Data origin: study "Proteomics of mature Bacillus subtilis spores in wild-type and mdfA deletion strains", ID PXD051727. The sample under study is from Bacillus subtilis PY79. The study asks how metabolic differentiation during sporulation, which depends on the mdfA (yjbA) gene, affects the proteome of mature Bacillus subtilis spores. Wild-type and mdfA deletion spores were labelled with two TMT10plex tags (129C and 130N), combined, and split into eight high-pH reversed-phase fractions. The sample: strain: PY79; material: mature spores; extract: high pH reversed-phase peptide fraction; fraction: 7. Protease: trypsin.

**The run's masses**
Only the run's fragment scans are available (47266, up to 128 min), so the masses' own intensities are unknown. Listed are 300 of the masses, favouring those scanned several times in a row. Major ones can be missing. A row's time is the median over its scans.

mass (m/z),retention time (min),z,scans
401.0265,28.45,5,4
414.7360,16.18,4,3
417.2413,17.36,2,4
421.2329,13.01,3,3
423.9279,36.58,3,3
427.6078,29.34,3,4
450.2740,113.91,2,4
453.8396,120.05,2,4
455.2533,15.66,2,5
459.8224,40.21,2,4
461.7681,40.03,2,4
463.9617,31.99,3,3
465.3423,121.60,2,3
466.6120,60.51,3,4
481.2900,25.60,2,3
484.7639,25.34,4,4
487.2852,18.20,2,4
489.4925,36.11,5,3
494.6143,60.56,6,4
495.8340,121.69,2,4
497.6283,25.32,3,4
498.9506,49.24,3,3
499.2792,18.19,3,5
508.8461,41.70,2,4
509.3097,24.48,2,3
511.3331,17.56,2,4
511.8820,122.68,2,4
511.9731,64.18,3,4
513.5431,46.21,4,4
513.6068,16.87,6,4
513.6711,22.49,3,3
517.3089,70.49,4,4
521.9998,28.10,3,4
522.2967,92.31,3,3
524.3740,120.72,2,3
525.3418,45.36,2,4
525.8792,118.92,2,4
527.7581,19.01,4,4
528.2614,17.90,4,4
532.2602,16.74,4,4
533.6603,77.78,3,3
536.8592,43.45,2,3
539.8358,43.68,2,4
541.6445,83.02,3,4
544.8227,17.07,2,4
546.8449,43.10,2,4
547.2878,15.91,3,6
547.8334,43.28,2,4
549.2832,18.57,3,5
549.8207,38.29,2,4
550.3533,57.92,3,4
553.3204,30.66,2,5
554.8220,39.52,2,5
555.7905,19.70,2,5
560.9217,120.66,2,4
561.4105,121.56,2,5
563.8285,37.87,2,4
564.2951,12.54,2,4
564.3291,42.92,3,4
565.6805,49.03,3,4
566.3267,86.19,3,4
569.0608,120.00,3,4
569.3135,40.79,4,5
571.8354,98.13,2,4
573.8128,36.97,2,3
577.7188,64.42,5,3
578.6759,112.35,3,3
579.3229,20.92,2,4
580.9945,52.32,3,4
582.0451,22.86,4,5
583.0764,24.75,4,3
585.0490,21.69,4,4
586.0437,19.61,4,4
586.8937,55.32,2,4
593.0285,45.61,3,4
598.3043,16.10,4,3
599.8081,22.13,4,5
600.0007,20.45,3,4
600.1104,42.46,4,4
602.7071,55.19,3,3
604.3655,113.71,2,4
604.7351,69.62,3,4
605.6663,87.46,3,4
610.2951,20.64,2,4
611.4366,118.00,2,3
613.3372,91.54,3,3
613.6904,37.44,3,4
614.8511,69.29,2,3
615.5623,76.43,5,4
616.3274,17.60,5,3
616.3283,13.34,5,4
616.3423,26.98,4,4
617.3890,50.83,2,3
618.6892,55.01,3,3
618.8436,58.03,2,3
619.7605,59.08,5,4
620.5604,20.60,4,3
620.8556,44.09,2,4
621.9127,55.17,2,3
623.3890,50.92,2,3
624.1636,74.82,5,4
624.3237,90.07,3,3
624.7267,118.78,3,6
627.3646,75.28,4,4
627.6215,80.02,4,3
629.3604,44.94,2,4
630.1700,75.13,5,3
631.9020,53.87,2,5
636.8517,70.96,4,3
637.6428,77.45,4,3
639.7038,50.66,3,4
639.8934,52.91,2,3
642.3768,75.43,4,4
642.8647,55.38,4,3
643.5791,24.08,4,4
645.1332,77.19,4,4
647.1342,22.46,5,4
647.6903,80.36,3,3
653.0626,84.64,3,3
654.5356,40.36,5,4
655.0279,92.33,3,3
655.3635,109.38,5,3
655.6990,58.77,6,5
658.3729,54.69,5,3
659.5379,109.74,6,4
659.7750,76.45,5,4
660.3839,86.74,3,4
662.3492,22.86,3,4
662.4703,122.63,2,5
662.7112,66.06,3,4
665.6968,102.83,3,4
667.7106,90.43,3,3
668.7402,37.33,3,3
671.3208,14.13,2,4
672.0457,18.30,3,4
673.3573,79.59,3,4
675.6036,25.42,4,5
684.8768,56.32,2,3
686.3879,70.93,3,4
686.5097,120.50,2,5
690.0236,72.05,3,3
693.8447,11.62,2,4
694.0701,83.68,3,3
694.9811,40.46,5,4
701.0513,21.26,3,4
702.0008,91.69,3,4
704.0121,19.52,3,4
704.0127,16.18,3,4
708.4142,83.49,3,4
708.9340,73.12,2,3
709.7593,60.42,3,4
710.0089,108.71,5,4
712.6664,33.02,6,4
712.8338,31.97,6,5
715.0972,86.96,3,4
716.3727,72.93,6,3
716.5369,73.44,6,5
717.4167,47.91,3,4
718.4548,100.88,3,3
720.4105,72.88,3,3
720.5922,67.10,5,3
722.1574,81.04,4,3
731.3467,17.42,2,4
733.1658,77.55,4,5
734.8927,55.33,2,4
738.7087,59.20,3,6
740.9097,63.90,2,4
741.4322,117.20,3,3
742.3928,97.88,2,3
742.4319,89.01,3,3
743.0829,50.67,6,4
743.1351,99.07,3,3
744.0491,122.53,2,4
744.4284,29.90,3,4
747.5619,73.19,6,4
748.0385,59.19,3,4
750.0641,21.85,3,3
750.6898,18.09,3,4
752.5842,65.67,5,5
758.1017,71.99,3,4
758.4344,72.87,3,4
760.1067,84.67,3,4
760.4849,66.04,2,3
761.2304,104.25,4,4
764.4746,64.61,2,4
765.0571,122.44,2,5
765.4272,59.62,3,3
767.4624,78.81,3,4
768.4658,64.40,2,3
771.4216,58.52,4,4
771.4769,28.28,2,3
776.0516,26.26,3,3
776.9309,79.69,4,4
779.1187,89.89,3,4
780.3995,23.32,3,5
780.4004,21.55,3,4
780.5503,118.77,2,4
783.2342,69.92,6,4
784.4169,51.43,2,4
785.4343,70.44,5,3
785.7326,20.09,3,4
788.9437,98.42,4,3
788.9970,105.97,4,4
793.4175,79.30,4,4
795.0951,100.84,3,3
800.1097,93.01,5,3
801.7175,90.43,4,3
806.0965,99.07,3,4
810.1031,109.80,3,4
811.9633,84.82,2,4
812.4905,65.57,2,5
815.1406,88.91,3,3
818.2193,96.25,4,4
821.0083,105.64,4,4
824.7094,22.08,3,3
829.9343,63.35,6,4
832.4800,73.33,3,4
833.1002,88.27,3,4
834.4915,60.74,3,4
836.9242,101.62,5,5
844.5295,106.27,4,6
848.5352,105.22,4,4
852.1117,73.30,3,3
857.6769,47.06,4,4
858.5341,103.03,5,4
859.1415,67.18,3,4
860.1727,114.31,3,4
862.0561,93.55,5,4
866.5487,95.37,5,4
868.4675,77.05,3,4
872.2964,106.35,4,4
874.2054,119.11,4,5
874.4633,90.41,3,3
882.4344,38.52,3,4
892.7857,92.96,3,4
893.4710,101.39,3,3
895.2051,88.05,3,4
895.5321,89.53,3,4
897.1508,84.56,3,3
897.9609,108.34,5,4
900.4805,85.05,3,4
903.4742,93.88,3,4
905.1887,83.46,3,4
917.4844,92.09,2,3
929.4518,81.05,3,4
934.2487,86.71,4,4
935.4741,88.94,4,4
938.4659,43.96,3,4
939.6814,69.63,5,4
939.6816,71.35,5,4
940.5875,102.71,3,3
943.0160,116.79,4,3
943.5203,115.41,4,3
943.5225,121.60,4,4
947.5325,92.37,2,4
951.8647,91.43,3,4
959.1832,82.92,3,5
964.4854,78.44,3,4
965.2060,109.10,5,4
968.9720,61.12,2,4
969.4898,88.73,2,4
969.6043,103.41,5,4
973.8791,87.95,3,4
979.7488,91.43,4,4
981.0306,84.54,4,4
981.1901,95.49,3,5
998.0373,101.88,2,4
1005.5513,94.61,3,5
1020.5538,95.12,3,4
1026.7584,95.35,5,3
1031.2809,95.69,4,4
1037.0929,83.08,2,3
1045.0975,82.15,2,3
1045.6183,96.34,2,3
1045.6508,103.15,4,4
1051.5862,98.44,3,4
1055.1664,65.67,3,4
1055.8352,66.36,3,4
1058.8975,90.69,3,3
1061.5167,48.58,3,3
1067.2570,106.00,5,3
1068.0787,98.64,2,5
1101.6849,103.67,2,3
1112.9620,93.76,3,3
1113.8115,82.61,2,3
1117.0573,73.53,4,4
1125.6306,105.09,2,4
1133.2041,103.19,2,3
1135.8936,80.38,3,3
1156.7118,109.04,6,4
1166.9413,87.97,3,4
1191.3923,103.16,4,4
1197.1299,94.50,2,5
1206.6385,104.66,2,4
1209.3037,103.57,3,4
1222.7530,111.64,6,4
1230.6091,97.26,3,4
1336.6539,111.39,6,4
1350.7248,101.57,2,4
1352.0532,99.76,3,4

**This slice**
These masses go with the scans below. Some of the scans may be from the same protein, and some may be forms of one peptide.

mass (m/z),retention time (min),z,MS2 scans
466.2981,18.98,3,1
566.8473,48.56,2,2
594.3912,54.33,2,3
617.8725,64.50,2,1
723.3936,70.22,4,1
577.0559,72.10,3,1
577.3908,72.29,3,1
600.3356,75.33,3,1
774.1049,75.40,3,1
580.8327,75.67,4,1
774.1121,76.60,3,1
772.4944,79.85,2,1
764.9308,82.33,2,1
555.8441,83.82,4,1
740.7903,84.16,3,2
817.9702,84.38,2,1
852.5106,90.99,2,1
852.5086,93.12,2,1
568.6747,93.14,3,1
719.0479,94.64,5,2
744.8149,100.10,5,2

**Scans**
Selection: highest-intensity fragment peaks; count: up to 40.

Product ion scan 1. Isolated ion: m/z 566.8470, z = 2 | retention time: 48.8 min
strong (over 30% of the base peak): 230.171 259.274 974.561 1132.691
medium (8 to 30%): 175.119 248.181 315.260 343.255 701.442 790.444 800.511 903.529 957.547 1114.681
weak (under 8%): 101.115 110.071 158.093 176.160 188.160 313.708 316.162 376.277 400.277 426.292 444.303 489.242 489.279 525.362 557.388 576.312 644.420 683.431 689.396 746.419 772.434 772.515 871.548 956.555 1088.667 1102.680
Candidate: [+229.1629]-LTLSGVASR
Assignment confidence: secure
Fragment matches: y1-NH3 158.093 | y1 175.119 | cleaved tag 230.171 | a1 315.260 | y3-NH3 316.162 | b1 343.255 | b2-H2O 426.292 | b2 444.303 | y5 489.279 | b3 557.388 | y6 576.312 | b4 644.420 | b5-H2O 683.431 | y7 689.396 | b5 701.442 | y8-H2O 772.434 | a6 772.515 | y8 790.444 | b6 800.511 | b7 871.548 | p 1132.691

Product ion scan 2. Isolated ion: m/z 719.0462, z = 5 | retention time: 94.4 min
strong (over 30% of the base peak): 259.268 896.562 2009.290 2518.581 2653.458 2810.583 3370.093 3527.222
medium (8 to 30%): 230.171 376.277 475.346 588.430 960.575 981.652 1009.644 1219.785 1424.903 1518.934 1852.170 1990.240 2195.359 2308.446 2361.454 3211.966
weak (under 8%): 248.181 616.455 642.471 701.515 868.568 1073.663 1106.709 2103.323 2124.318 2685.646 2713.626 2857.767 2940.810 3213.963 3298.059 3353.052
Candidate: [+229.1629]-M[+15.9949]K[+229.1629]PEIPLLADNK[+229.1629]IPIRDELLLVK[+229.1629]
Assignment confidence: secure
Fragment matches: cleaved tag 230.171 | y1 376.277 | y2 475.346 | y3 588.430 | y4 701.515 | b4-CH4SO 896.562 | b5-CH4SO 1009.644 | b7-CH4SO 1219.785 | y10 1424.903 | b10-CH4SO 1518.934 | b12-CH4SO 1990.240 | y13 2009.290 | b13-CH4SO 2103.323 | y14 2124.318 | y15 2195.359 | y16 2308.446 | y18 2518.581 | b18-CH4SO 2713.626 | y21 2857.767

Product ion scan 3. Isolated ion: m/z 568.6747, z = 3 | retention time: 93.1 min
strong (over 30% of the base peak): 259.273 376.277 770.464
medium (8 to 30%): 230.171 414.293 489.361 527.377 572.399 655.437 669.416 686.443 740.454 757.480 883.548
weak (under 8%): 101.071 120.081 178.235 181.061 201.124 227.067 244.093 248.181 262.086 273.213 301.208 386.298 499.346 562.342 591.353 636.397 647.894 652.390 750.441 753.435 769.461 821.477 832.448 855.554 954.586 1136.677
Candidate: [+229.1629]-ALIQDIANM[+15.9949]LK[+229.1629]
Assignment confidence: secure
Fragment matches: Imm-Q 101.071 | cleaved tag 230.171 | internal QD 244.093 | internal NM[+15.9949] 262.086 | a1 273.213 | b1 301.208 | y1 376.277 | a2 386.298 | b2 414.293 | y2 489.361 | b3 527.377 | y3-CH4SO 572.399 | y3 636.397 | b4 655.437 | y4-CH4SO 686.443 | y4 750.441 | b5-NH3 753.435 | y5-CH4SO 757.480 | b5 770.464 | y5 821.477 | a6 855.554 | b6 883.548 | b7 954.586

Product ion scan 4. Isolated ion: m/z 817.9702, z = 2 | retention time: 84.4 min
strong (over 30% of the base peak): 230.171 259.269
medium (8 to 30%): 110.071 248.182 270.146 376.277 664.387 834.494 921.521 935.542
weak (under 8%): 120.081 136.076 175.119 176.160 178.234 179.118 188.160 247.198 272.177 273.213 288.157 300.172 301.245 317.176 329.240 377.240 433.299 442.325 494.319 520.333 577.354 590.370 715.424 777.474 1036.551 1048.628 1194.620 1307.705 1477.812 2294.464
Candidate: SSILWLTGLSGSGK[+229.1629]
Assignment confidence: secure
Fragment matches: cleaved tag 230.171 | b3-H2O 270.146 | b3 288.157 | y1 376.277 | y2 433.299 | y3 520.333 | y4 577.354 | y5 664.387 | y6 777.474 | y7 834.494 | y8 935.542 | y9 1048.628

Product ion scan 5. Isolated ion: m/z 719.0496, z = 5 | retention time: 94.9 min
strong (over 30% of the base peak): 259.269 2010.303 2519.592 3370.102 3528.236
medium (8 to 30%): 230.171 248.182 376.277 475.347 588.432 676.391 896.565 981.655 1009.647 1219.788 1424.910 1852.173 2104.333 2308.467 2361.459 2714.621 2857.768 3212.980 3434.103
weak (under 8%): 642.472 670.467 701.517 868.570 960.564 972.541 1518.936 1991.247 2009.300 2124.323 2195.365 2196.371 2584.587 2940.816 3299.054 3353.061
The same precursor as scan 2 and at about the same time. Recurring here: that scan's y3, y4, y10, y13, y14, y15, y16 and y21.
Candidate: [+229.1629]-M[+15.9949]K[+229.1629]PEIPLLADNK[+229.1629]IPIRDELLLVK[+229.1629]
Assignment confidence: secure
Fragment matches: cleaved tag 230.171 | y1 376.277 | y2 475.347 | y3 588.432 | b2-CH4SO 670.467 | y4 701.517 | b4-CH4SO 896.565 | b4 960.564 | b5-CH4SO 1009.647 | b7-CH4SO 1219.788 | y10 1424.910 | b10-CH4SO 1518.936 | y13 2009.300 | y14 2124.323 | y15 2195.365 | y15+i 2196.371 | y16 2308.467 | b17-CH4SO 2584.587 | y21 2857.768

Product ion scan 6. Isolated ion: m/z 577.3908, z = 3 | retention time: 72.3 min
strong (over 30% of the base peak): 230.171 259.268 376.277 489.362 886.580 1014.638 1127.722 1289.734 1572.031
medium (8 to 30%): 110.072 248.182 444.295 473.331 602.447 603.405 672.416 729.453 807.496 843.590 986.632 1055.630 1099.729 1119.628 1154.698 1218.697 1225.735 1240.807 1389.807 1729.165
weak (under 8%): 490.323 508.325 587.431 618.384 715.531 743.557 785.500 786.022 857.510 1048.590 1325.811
Candidate: [+229.1629]-K[+229.1629]ALDQLILK[+229.1629] selected as M+1
Assignment confidence: secure
Fragment matches: cleaved tag 230.171 | y1 376.277 | y2 489.362 | b1 587.431 | y3 602.447 | y4 715.531 | a3 743.557 | y5 843.590 | b4 886.580 | b5 1014.638 | a6 1099.729 | b6 1127.722 | b7 1240.807 | p 1729.165

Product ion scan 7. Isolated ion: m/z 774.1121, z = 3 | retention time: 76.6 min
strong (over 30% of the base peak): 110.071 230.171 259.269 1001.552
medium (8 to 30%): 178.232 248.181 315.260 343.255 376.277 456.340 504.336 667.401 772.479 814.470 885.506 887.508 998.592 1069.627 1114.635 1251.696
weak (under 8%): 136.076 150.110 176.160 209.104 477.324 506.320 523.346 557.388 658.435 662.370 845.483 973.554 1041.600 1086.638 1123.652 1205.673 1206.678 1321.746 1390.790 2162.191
Candidate: [+229.1629]-LITTNDNIHALAFYQK[+229.1629]
Assignment confidence: probable
Fragment matches: Imm-H 110.071 | Imm-Y 136.076 | internal HA 209.104 | cleaved tag 230.171 | a1 315.260 | b1 343.255 | y1 376.277 | b2 456.340 | y2 504.336 | b3 557.388 | b4 658.435 | y3 667.401 | b5 772.479 | y4 814.470 | y5 885.506 | b6 887.508 | a7 973.554 | y6 998.592 | b7 1001.552 | y7 1069.627 | a8 1086.638 | b8 1114.635 | y8 1206.678 | b9 1251.696

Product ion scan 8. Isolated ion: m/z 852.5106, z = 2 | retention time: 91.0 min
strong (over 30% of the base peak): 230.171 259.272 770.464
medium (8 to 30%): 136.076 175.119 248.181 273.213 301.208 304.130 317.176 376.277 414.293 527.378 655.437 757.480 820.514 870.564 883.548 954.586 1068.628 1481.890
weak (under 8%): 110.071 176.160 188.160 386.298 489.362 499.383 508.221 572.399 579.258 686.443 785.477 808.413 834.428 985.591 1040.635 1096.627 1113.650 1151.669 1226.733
Same neutral mass as scan 3, at another charge, but 2 min earlier. The peaks in common include that scan's b2, b3, b4, b5, b6, b7, y1 and y2.
Candidate: [+229.1629]-ALIQDIANM[+15.9949]LK[+229.1629]
Assignment confidence: secure
Fragment matches: cleaved tag 230.171 | a1 273.213 | b1 301.208 | y1 376.277 | a2 386.298 | b2 414.293 | y2 489.362 | a3 499.383 | b3 527.378 | y3-CH4SO 572.399 | b4 655.437 | y4-CH4SO 686.443 | y5-CH4SO 757.480 | b5 770.464 | p-CH4SO^2 820.514 | y6-CH4SO 870.564 | b6 883.548 | b7 954.586 | y7-CH4SO 985.591 | a8 1040.635 | b8 1068.628 | y8-CH4SO 1113.650 | b9-CH4SO 1151.669 | y9-CH4SO 1226.733

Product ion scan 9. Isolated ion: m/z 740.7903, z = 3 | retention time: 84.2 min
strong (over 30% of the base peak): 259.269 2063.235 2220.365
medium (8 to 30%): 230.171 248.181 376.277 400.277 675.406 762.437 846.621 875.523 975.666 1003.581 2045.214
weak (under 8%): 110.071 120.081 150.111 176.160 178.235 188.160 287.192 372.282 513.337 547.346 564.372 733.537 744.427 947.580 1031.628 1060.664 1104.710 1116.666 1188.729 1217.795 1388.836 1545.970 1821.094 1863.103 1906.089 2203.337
Candidate: [+229.1629]-GIFQSLQIEELK[+229.1629]K[+229.1629]
Assignment confidence: secure
Fragment matches: Imm-F 120.081 | cleaved tag 230.171 | b1 287.192 | a2 372.282 | y1 376.277 | b2 400.277 | b3 547.346 | b4 675.406 | y2 733.537 | b5-H2O 744.427 | b5 762.437 | y3 846.621 | b6 875.523 | y4 975.666 | b7 1003.581 | y5 1104.710 | b8 1116.666 | y6 1217.795 | y9 1545.970 | y11 1821.094 | p 2220.365

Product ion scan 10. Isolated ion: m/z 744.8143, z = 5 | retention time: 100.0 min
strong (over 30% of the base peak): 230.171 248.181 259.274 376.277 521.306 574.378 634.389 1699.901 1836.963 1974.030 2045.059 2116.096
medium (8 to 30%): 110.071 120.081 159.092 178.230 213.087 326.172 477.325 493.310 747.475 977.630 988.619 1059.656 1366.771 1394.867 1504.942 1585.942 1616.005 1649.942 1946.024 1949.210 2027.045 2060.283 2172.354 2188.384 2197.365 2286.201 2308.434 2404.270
Candidate: [+229.1629]-LATYTK[+229.1629]DDAFDHHAAIGFIELWGLPTK[+229.1629] selected as M+2
Assignment confidence: probable
Fragment matches: Imm-H 110.071 | Imm-F 120.081 | Imm-W 159.092 | cleaved tag 230.171 | y1 376.277 | y2 477.325 | y3 574.378 | y9-H2O^2 634.389 | b8 1366.771 | b11 1699.901 | b12 1836.963 | a13 1946.024 | b13 1974.030 | b14-H2O 2027.045 | b14 2045.059 | b15 2116.096 | b17 2286.201

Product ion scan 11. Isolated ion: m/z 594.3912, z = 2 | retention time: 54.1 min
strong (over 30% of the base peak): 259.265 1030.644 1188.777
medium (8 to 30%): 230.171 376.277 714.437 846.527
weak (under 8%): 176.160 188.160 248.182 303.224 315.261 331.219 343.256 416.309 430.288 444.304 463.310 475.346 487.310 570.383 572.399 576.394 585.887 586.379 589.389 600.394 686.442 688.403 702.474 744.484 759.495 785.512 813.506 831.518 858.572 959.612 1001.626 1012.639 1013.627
Candidate: [+229.1629]-TLPALSK[+229.1629]
Assignment confidence: probable
Fragment matches: cleaved tag 230.171 | a1 303.224 | b1 331.219 | y1 376.277 | a2 416.309 | b2 444.304 | y2 463.310 | y3 576.394 | y5 744.484

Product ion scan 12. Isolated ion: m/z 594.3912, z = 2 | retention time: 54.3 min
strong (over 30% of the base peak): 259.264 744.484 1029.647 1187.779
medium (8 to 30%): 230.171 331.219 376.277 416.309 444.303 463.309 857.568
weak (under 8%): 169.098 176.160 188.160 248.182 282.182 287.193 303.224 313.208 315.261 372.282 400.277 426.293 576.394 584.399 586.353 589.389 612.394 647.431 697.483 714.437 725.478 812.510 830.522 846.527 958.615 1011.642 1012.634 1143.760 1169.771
The same precursor as scan 11 and at about the same time. Shared peaks include scan 11's b1, b2, y1, y2, y3 and y5.
Candidate: [+229.1629]-TLPALSK[+229.1629]
Assignment confidence: secure
Fragment matches: cleaved tag 230.171 | internal LPA 282.182 | a1 303.224 | b1 331.219 | y1 376.277 | a2 416.309 | b2-H2O 426.293 | b2 444.303 | y2 463.309 | y3 576.394 | a4 584.399 | b4 612.394 | y4 647.431 | a5 697.483 | b5 725.478 | y5 744.484 | b6 812.510 | y6 857.568 | p 1187.779

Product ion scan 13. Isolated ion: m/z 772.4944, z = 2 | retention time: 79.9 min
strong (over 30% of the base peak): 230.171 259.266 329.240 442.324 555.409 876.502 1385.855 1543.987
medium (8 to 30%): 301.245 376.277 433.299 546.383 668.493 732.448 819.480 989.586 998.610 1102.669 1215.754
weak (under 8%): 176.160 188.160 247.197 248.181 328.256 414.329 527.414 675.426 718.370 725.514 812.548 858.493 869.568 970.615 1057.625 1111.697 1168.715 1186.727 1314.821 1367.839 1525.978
Candidate: [+229.1629]-VLLLGSGELGK[+229.1629]
Assignment confidence: secure
Fragment matches: cleaved tag 230.171 | a1 301.245 | b1 329.240 | y1 376.277 | a2 414.329 | y2 433.299 | b2 442.324 | a3 527.414 | y3 546.383 | b3 555.409 | b4 668.493 | y4 675.426 | b5 725.514 | y5 732.448 | b6 812.548 | y6 819.480 | y7-H2O 858.493 | b7 869.568 | y7 876.502 | a8 970.615 | y8 989.586 | b8 998.610 | y9 1102.669 | b9 1111.697 | b10 1168.715 | y10 1215.754 | p 1543.987

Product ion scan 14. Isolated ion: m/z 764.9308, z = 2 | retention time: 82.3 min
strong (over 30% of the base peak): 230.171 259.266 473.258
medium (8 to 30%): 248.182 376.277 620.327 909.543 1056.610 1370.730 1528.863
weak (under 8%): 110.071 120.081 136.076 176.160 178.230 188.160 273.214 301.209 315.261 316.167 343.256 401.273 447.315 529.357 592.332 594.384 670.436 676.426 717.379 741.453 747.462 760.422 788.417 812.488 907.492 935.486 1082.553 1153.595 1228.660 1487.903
Candidate: [+229.1629]-AGDFPAFFAK[+229.1629]
Assignment confidence: secure
Fragment matches: Imm-F 120.081 | cleaved tag 230.171 | a1 273.214 | b1 301.209 | internal FPA 316.167 | y1 376.277 | y2 447.315 | b3 473.258 | a4 592.332 | y3 594.384 | b4 620.327 | b5 717.379 | y4 741.453 | a6 760.422 | b6 788.417 | y5 812.488 | a7 907.492 | y6 909.543 | b7 935.486 | y7 1056.610 | b8 1082.553 | b9 1153.595 | y9 1228.660 | p 1528.863

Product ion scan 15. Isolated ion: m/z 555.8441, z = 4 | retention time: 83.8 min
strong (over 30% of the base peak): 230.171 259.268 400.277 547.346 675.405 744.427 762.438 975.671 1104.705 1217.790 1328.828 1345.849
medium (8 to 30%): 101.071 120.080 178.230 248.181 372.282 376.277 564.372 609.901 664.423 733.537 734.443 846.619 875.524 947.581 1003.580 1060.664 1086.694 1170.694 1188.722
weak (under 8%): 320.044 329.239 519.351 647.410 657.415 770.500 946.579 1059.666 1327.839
Same neutral mass as scan 9, at another charge and at about the same time. The peaks in common include that scan's b6, b7, y1, y2, y3, y4, y5 and y6.
Candidate: [+229.1629]-GIFQSLQIEELK[+229.1629]K[+229.1629]
Assignment confidence: secure
Fragment matches: Imm-Q 101.071 | Imm-F 120.080 | cleaved tag 230.171 | a2 372.282 | y1 376.277 | b2 400.277 | a3 519.351 | b3 547.346 | a4 647.410 | y7-H2O^2 664.423 | b4 675.405 | y2 733.537 | a5 734.443 | b5-H2O 744.427 | b5 762.438 | y3 846.619 | b6 875.524 | y4 975.671 | b7 1003.580 | y5-H2O 1086.694 | y5 1104.705 | y6 1217.790 | y7-H2O 1327.839 | y7-NH3 1328.828 | y7 1345.849

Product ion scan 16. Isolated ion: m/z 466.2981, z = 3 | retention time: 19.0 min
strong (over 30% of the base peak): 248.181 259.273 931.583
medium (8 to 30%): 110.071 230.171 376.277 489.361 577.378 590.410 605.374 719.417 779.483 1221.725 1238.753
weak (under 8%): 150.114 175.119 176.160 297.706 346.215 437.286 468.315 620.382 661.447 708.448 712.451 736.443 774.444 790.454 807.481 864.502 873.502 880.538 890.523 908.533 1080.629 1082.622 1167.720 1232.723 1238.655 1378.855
Candidate: [+229.1629]-RVHNATIK[+229.1629]
Assignment confidence: secure
Fragment matches: Imm-H 110.071 | cleaved tag 230.171 | y1 376.277 | b2-NH3 468.315 | y2 489.361 | y3 590.410 | b3-NH3 605.374 | y4 661.447 | a4 708.448 | b4-NH3 719.417 | b4 736.443 | a5 779.483 | b5-NH3 790.454 | b5 807.481 | a6 880.538 | b6-H2O 890.523 | b6 908.533

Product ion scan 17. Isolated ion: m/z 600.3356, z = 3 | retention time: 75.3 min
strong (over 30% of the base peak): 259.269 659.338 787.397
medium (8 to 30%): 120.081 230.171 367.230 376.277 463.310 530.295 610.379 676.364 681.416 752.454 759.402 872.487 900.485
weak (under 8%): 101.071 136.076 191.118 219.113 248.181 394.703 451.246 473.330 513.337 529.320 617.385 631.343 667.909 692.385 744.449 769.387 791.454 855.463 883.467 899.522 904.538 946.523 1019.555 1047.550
Candidate: [+229.1629]-HYEQLFAAFSK[+229.1629]
Assignment confidence: secure
Fragment matches: Imm-Q 101.071 | Imm-F 120.081 | Imm-Y 136.076 | internal FA-CO 191.118 | internal FA 219.113 | cleaved tag 230.171 | b1 367.230 | y1 376.277 | y2 463.310 | b2 530.295 | y3 610.379 | a3 631.343 | b3 659.338 | y4 681.416 | y5 752.454 | a4 759.402 | b4-H2O 769.387 | b4 787.397 | a5 872.487 | y6 899.522 | b5 900.485 | a6 1019.555 | b6 1047.550

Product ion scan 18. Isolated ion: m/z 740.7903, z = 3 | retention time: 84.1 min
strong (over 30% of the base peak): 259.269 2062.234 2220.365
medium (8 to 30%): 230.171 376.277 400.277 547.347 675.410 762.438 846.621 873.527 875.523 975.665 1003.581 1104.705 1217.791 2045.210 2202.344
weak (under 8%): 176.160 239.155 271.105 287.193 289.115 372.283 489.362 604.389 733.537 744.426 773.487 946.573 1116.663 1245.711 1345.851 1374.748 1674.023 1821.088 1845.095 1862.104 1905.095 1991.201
Same precursor as scan 9 and at about the same time. The peaks in common include that scan's b8, y1, y2, y3, y4, y5, y6 and y11.
Candidate: [+229.1629]-GIFQSLQIEELK[+229.1629]K[+229.1629]
Assignment confidence: secure
Fragment matches: cleaved tag 230.171 | b1 287.193 | a2 372.283 | y1 376.277 | b2 400.277 | b3 547.347 | b4 675.410 | y2 733.537 | b5-H2O 744.426 | b5 762.438 | y9^2 773.487 | y3 846.621 | b6 875.523 | y4 975.665 | b7 1003.581 | y5 1104.705 | b8 1116.663 | y6 1217.791 | b9 1245.711 | y7 1345.851 | b10 1374.748 | y10 1674.023 | y11 1821.088 | b12 1845.095 | p 2220.365

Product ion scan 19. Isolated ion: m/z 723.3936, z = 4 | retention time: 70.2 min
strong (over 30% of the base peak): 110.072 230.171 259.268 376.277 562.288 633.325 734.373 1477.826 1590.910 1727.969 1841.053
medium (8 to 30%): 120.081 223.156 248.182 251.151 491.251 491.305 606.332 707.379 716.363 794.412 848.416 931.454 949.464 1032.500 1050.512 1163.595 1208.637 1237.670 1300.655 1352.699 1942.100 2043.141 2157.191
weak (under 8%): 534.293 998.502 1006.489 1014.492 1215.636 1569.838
Candidate: [+229.1629]-TC[+57.0215]AATNTTLHLIRPLGFSTDDK[+229.1629]
Assignment confidence: secure
Fragment matches: Imm-H 110.072 | Imm-F 120.081 | internal LH-CO 223.156 | cleaved tag 230.171 | internal LH 251.151 | y1 376.277 | b2 491.251 | y2 491.305 | a3 534.293 | b3 562.288 | y3 606.332 | b4 633.325 | y4 707.379 | b5-H2O 716.363 | b5 734.373 | y5 794.412 | b6 848.416 | b7-H2O 931.454 | b7 949.464 | y7 998.502 | b8-H2O 1032.500 | b8 1050.512 | b9 1163.595 | y9 1208.637 | b10 1300.655 | y11 1477.826 | y12 1590.910 | y13 1727.969 | y14 1841.053 | y15 1942.100 | y16 2043.141 | y17 2157.191

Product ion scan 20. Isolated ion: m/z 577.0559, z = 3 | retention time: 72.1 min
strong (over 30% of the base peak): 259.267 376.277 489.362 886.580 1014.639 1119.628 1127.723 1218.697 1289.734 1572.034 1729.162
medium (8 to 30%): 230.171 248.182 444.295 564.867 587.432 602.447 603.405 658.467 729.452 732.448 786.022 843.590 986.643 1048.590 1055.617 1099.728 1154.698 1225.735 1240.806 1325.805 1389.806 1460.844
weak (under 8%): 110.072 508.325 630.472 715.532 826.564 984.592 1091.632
Candidate: [+229.1629]-K[+229.1629]ALDQLILK[+229.1629]
Assignment confidence: secure
Fragment matches: cleaved tag 230.171 | y1 376.277 | y2 489.362 | b1 587.432 | y3 602.447 | a2 630.472 | b2 658.467 | y4 715.532 | y5-NH3 826.564 | y5 843.590 | b4 886.580 | a5 986.643 | b5 1014.639 | a6 1099.728 | b6 1127.723 | b7 1240.806 | p 1729.162
Probable second peptide in the scan: [+229.1629]-K[+229.1629]GM[+15.9949]EQAVAVAIENLK[+229.1629] [z=4] - y3 603.405 | y4 732.448 | b5 1048.590 | b6 1119.628 | b7 1218.697 | b8 1289.734

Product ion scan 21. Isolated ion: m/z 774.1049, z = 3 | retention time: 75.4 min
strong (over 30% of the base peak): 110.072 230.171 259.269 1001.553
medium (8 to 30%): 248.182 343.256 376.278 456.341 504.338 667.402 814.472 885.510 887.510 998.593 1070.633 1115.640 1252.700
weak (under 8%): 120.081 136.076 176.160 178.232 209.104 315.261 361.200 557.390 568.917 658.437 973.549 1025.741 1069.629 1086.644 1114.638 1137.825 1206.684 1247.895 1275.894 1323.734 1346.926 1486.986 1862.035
Same precursor as scan 7. Recurring here: that scan's y1, y2, y3, y4, y5, y6, y7 and y8.
Candidate: [+229.1629]-LITTNDNIHALAFYQK[+229.1629]
Assignment confidence: secure
Fragment matches: Imm-H 110.072 | Imm-F 120.081 | Imm-Y 136.076 | internal HA 209.104 | cleaved tag 230.171 | a1 315.261 | b1 343.256 | y1 376.278 | b2 456.341 | y2 504.338 | b3 557.390 | b4 658.437 | y3 667.402 | y4 814.472 | y5 885.510 | b6 887.510 | y6 998.593 | b7 1001.553 | y7 1069.629 | a8 1086.644 | b8 1114.638 | y8 1206.684

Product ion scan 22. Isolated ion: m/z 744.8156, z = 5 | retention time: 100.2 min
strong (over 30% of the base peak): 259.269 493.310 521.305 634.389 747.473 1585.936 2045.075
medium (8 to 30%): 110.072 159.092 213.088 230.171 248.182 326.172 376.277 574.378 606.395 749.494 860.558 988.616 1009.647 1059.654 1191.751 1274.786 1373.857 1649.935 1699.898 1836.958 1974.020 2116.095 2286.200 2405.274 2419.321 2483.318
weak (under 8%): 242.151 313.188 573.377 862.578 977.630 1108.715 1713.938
Candidate: [+229.1629]-LATYTK[+229.1629]DDAFDHHAAIGFIELWGLPTK[+229.1629] selected as M+2
Assignment confidence: favoured
Fragment matches: Imm-H 110.072 | Imm-W 159.092 | cleaved tag 230.171 | internal AIG 242.151 | internal AAIG 313.188 | y1 376.277 | y3 574.378 | y9-H2O^2 634.389 | y12-NH3 1585.936 | b11 1699.898 | b12 1836.958 | b13 1974.020 | b15 2116.095 | b17 2286.200

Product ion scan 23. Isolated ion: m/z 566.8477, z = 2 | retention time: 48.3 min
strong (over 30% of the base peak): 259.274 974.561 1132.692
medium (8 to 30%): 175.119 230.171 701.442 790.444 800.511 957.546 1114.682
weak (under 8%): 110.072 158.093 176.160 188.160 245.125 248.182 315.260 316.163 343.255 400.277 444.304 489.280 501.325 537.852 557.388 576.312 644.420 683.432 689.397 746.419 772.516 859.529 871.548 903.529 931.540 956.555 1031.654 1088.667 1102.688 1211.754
The same precursor as scan 1. Recurring here: scan 1's b5, b6, b7, y1, y5, y6, y7 and y8.
Candidate: [+229.1629]-LTLSGVASR
Assignment confidence: secure
Fragment matches: y1-NH3 158.093 | y1 175.119 | cleaved tag 230.171 | y2-NH3 245.125 | a1 315.260 | y3-NH3 316.163 | b1 343.255 | b2 444.304 | y5 489.280 | b3 557.388 | y6 576.312 | b4 644.420 | b5-H2O 683.432 | y7 689.397 | b5 701.442 | a6 772.516 | y8 790.444 | b6 800.511 | b7 871.548 | p 1132.692

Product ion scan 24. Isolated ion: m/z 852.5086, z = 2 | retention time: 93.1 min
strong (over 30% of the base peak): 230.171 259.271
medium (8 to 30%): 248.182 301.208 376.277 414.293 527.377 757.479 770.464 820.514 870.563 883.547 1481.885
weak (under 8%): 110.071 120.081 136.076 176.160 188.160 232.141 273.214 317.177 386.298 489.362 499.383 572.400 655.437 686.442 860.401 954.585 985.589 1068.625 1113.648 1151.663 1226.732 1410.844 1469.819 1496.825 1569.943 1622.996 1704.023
The same neutral mass as scan 3, in a different charge state and at about the same time. Recurring here: that scan's b2, b3, b4, b5, b6, b7, y1 and y2.
Candidate: [+229.1629]-ALIQDIANM[+15.9949]LK[+229.1629]
Assignment confidence: secure
Fragment matches: cleaved tag 230.171 | a1 273.214 | b1 301.208 | y1 376.277 | a2 386.298 | b2 414.293 | y2 489.362 | a3 499.383 | b3 527.377 | y3-CH4SO 572.400 | b4 655.437 | y4-CH4SO 686.442 | y5-CH4SO 757.479 | b5 770.464 | p-CH4SO^2 820.514 | y6-CH4SO 870.563 | b6 883.547 | b7 954.585 | y7-CH4SO 985.589 | b8 1068.625 | y8-CH4SO 1113.648 | b9-CH4SO 1151.663 | y9-CH4SO 1226.732 | p 1704.023

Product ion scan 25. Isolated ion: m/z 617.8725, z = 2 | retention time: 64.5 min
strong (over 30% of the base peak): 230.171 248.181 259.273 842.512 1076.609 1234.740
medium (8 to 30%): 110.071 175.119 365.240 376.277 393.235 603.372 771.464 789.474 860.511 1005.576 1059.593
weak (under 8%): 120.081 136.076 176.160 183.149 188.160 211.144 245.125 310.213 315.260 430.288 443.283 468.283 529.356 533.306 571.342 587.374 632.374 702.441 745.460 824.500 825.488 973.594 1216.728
Candidate: [+229.1629]-YPLVSALSR
Assignment confidence: secure
Fragment matches: Imm-Y 136.076 | y1 175.119 | cleaved tag 230.171 | y2-NH3 245.125 | internal PLV 310.213 | a1 365.240 | b1 393.235 | internal PLVSA 468.283 | y5 533.306 | b3 603.372 | y6 632.374 | b4 702.441 | y7 745.460 | b5-H2O 771.464 | b5 789.474 | y8-H2O 824.500 | y8-NH3 825.488 | y8 842.512 | b6 860.511 | b7 973.594 | p 1234.740

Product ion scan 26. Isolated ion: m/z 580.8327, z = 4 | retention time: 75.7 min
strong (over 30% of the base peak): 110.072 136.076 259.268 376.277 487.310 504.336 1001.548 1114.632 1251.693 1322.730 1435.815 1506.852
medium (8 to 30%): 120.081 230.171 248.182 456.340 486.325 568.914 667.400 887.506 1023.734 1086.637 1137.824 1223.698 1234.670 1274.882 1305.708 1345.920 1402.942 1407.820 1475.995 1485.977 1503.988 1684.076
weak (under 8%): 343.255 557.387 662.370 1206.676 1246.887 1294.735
The same neutral mass as scan 21, in a different charge state and at about the same time. Recurring here: that scan's b3, b6, b7, b8, y1, y2, y3 and y8.
Candidate: [+229.1629]-LITTNDNIHALAFYQK[+229.1629]
Assignment confidence: secure
Fragment matches: Imm-H 110.072 | Imm-F 120.081 | Imm-Y 136.076 | cleaved tag 230.171 | b1 343.255 | y1 376.277 | b2 456.340 | y2-H2O 486.325 | y2-NH3 487.310 | y2 504.336 | b3 557.387 | y3 667.400 | b6 887.506 | b7 1001.548 | a8 1086.637 | b8 1114.632 | y8 1206.676 | a9 1223.698 | b9-NH3 1234.670 | b9 1251.693 | a10 1294.735 | b10-NH3 1305.708 | b10 1322.730 | a11 1407.820 | b11 1435.815 | b12 1506.852

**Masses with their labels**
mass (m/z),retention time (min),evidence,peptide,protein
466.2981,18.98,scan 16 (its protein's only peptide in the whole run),[+229.1629]-RVHNATIK[+229.1629],rpsT (rests on one peptide)
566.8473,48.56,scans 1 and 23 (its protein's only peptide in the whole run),[+229.1629]-LTLSGVASR,rsbW (rests on one peptide)
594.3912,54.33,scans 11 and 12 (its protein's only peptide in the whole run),[+229.1629]-TLPALSK[+229.1629],yabN (rests on one peptide)
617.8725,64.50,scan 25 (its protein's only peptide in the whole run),[+229.1629]-YPLVSALSR,argG (rests on one peptide)
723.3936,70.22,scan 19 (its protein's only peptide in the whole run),[+229.1629]-TC[+57.0215]AATNTTLHLIRPLGFSTDDK[+229.1629],cspR (rests on one peptide)
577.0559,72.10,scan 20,[+229.1629]-K[+229.1629]ALDQLILK[+229.1629],purT
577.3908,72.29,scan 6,[+229.1629]-K[+229.1629]ALDQLILK[+229.1629] selected as M+1,purT
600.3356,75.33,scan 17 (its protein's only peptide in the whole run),[+229.1629]-HYEQLFAAFSK[+229.1629],ykpB (rests on one peptide)
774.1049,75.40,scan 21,[+229.1629]-LITTNDNIHALAFYQK[+229.1629],yxbD
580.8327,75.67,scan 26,[+229.1629]-LITTNDNIHALAFYQK[+229.1629],yxbD
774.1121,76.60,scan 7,[+229.1629]-LITTNDNIHALAFYQK[+229.1629],yxbD
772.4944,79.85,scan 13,[+229.1629]-VLLLGSGELGK[+229.1629],purT
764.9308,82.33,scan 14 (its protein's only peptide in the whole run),[+229.1629]-AGDFPAFFAK[+229.1629],yvsH (rests on one peptide)
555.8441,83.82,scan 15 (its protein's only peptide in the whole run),[+229.1629]-GIFQSLQIEELK[+229.1629]K[+229.1629],yhaR (rests on one peptide)
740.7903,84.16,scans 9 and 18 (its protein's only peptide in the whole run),[+229.1629]-GIFQSLQIEELK[+229.1629]K[+229.1629],yhaR (rests on one peptide)
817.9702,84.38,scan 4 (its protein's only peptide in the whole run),SSILWLTGLSGSGK[+229.1629],cysC (rests on one peptide)
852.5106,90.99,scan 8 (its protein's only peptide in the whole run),[+229.1629]-ALIQDIANM[+15.9949]LK[+229.1629],ylbA (rests on one peptide)
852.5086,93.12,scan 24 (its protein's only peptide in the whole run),[+229.1629]-ALIQDIANM[+15.9949]LK[+229.1629],ylbA (rests on one peptide)
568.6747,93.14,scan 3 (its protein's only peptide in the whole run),[+229.1629]-ALIQDIANM[+15.9949]LK[+229.1629],ylbA (rests on one peptide)
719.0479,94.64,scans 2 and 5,[+229.1629]-M[+15.9949]K[+229.1629]PEIPLLADNK[+229.1629]IPIRDELLLVK[+229.1629],yxbD
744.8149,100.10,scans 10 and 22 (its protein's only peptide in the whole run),[+229.1629]-LATYTK[+229.1629]DDAFDHHAAIGFIELWGLPTK[+229.1629] selected as M+2,argG (rests on one peptide)

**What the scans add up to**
- Scans 2, 5, 7, 21 and 26: 2 peptides of Uncharacterized protein YxbD (yxbD, P46328). These scans cover residues 100-115 and 134-156 of its 159 residues.
- Scans 6, 13 and 20: 2 peptides of Formate-dependent phosphoribosylglycinamide formyltransferase (purT, P39771). These scans cover residues 7-17 and 376-384 of its 384 residues.
- Scans 10 and 25: 2 peptides of Argininosuccinate synthase (argG, O34347). These scans cover residues 87-95 and 364-390 of its 403 residues. Scan 22 may belong here too.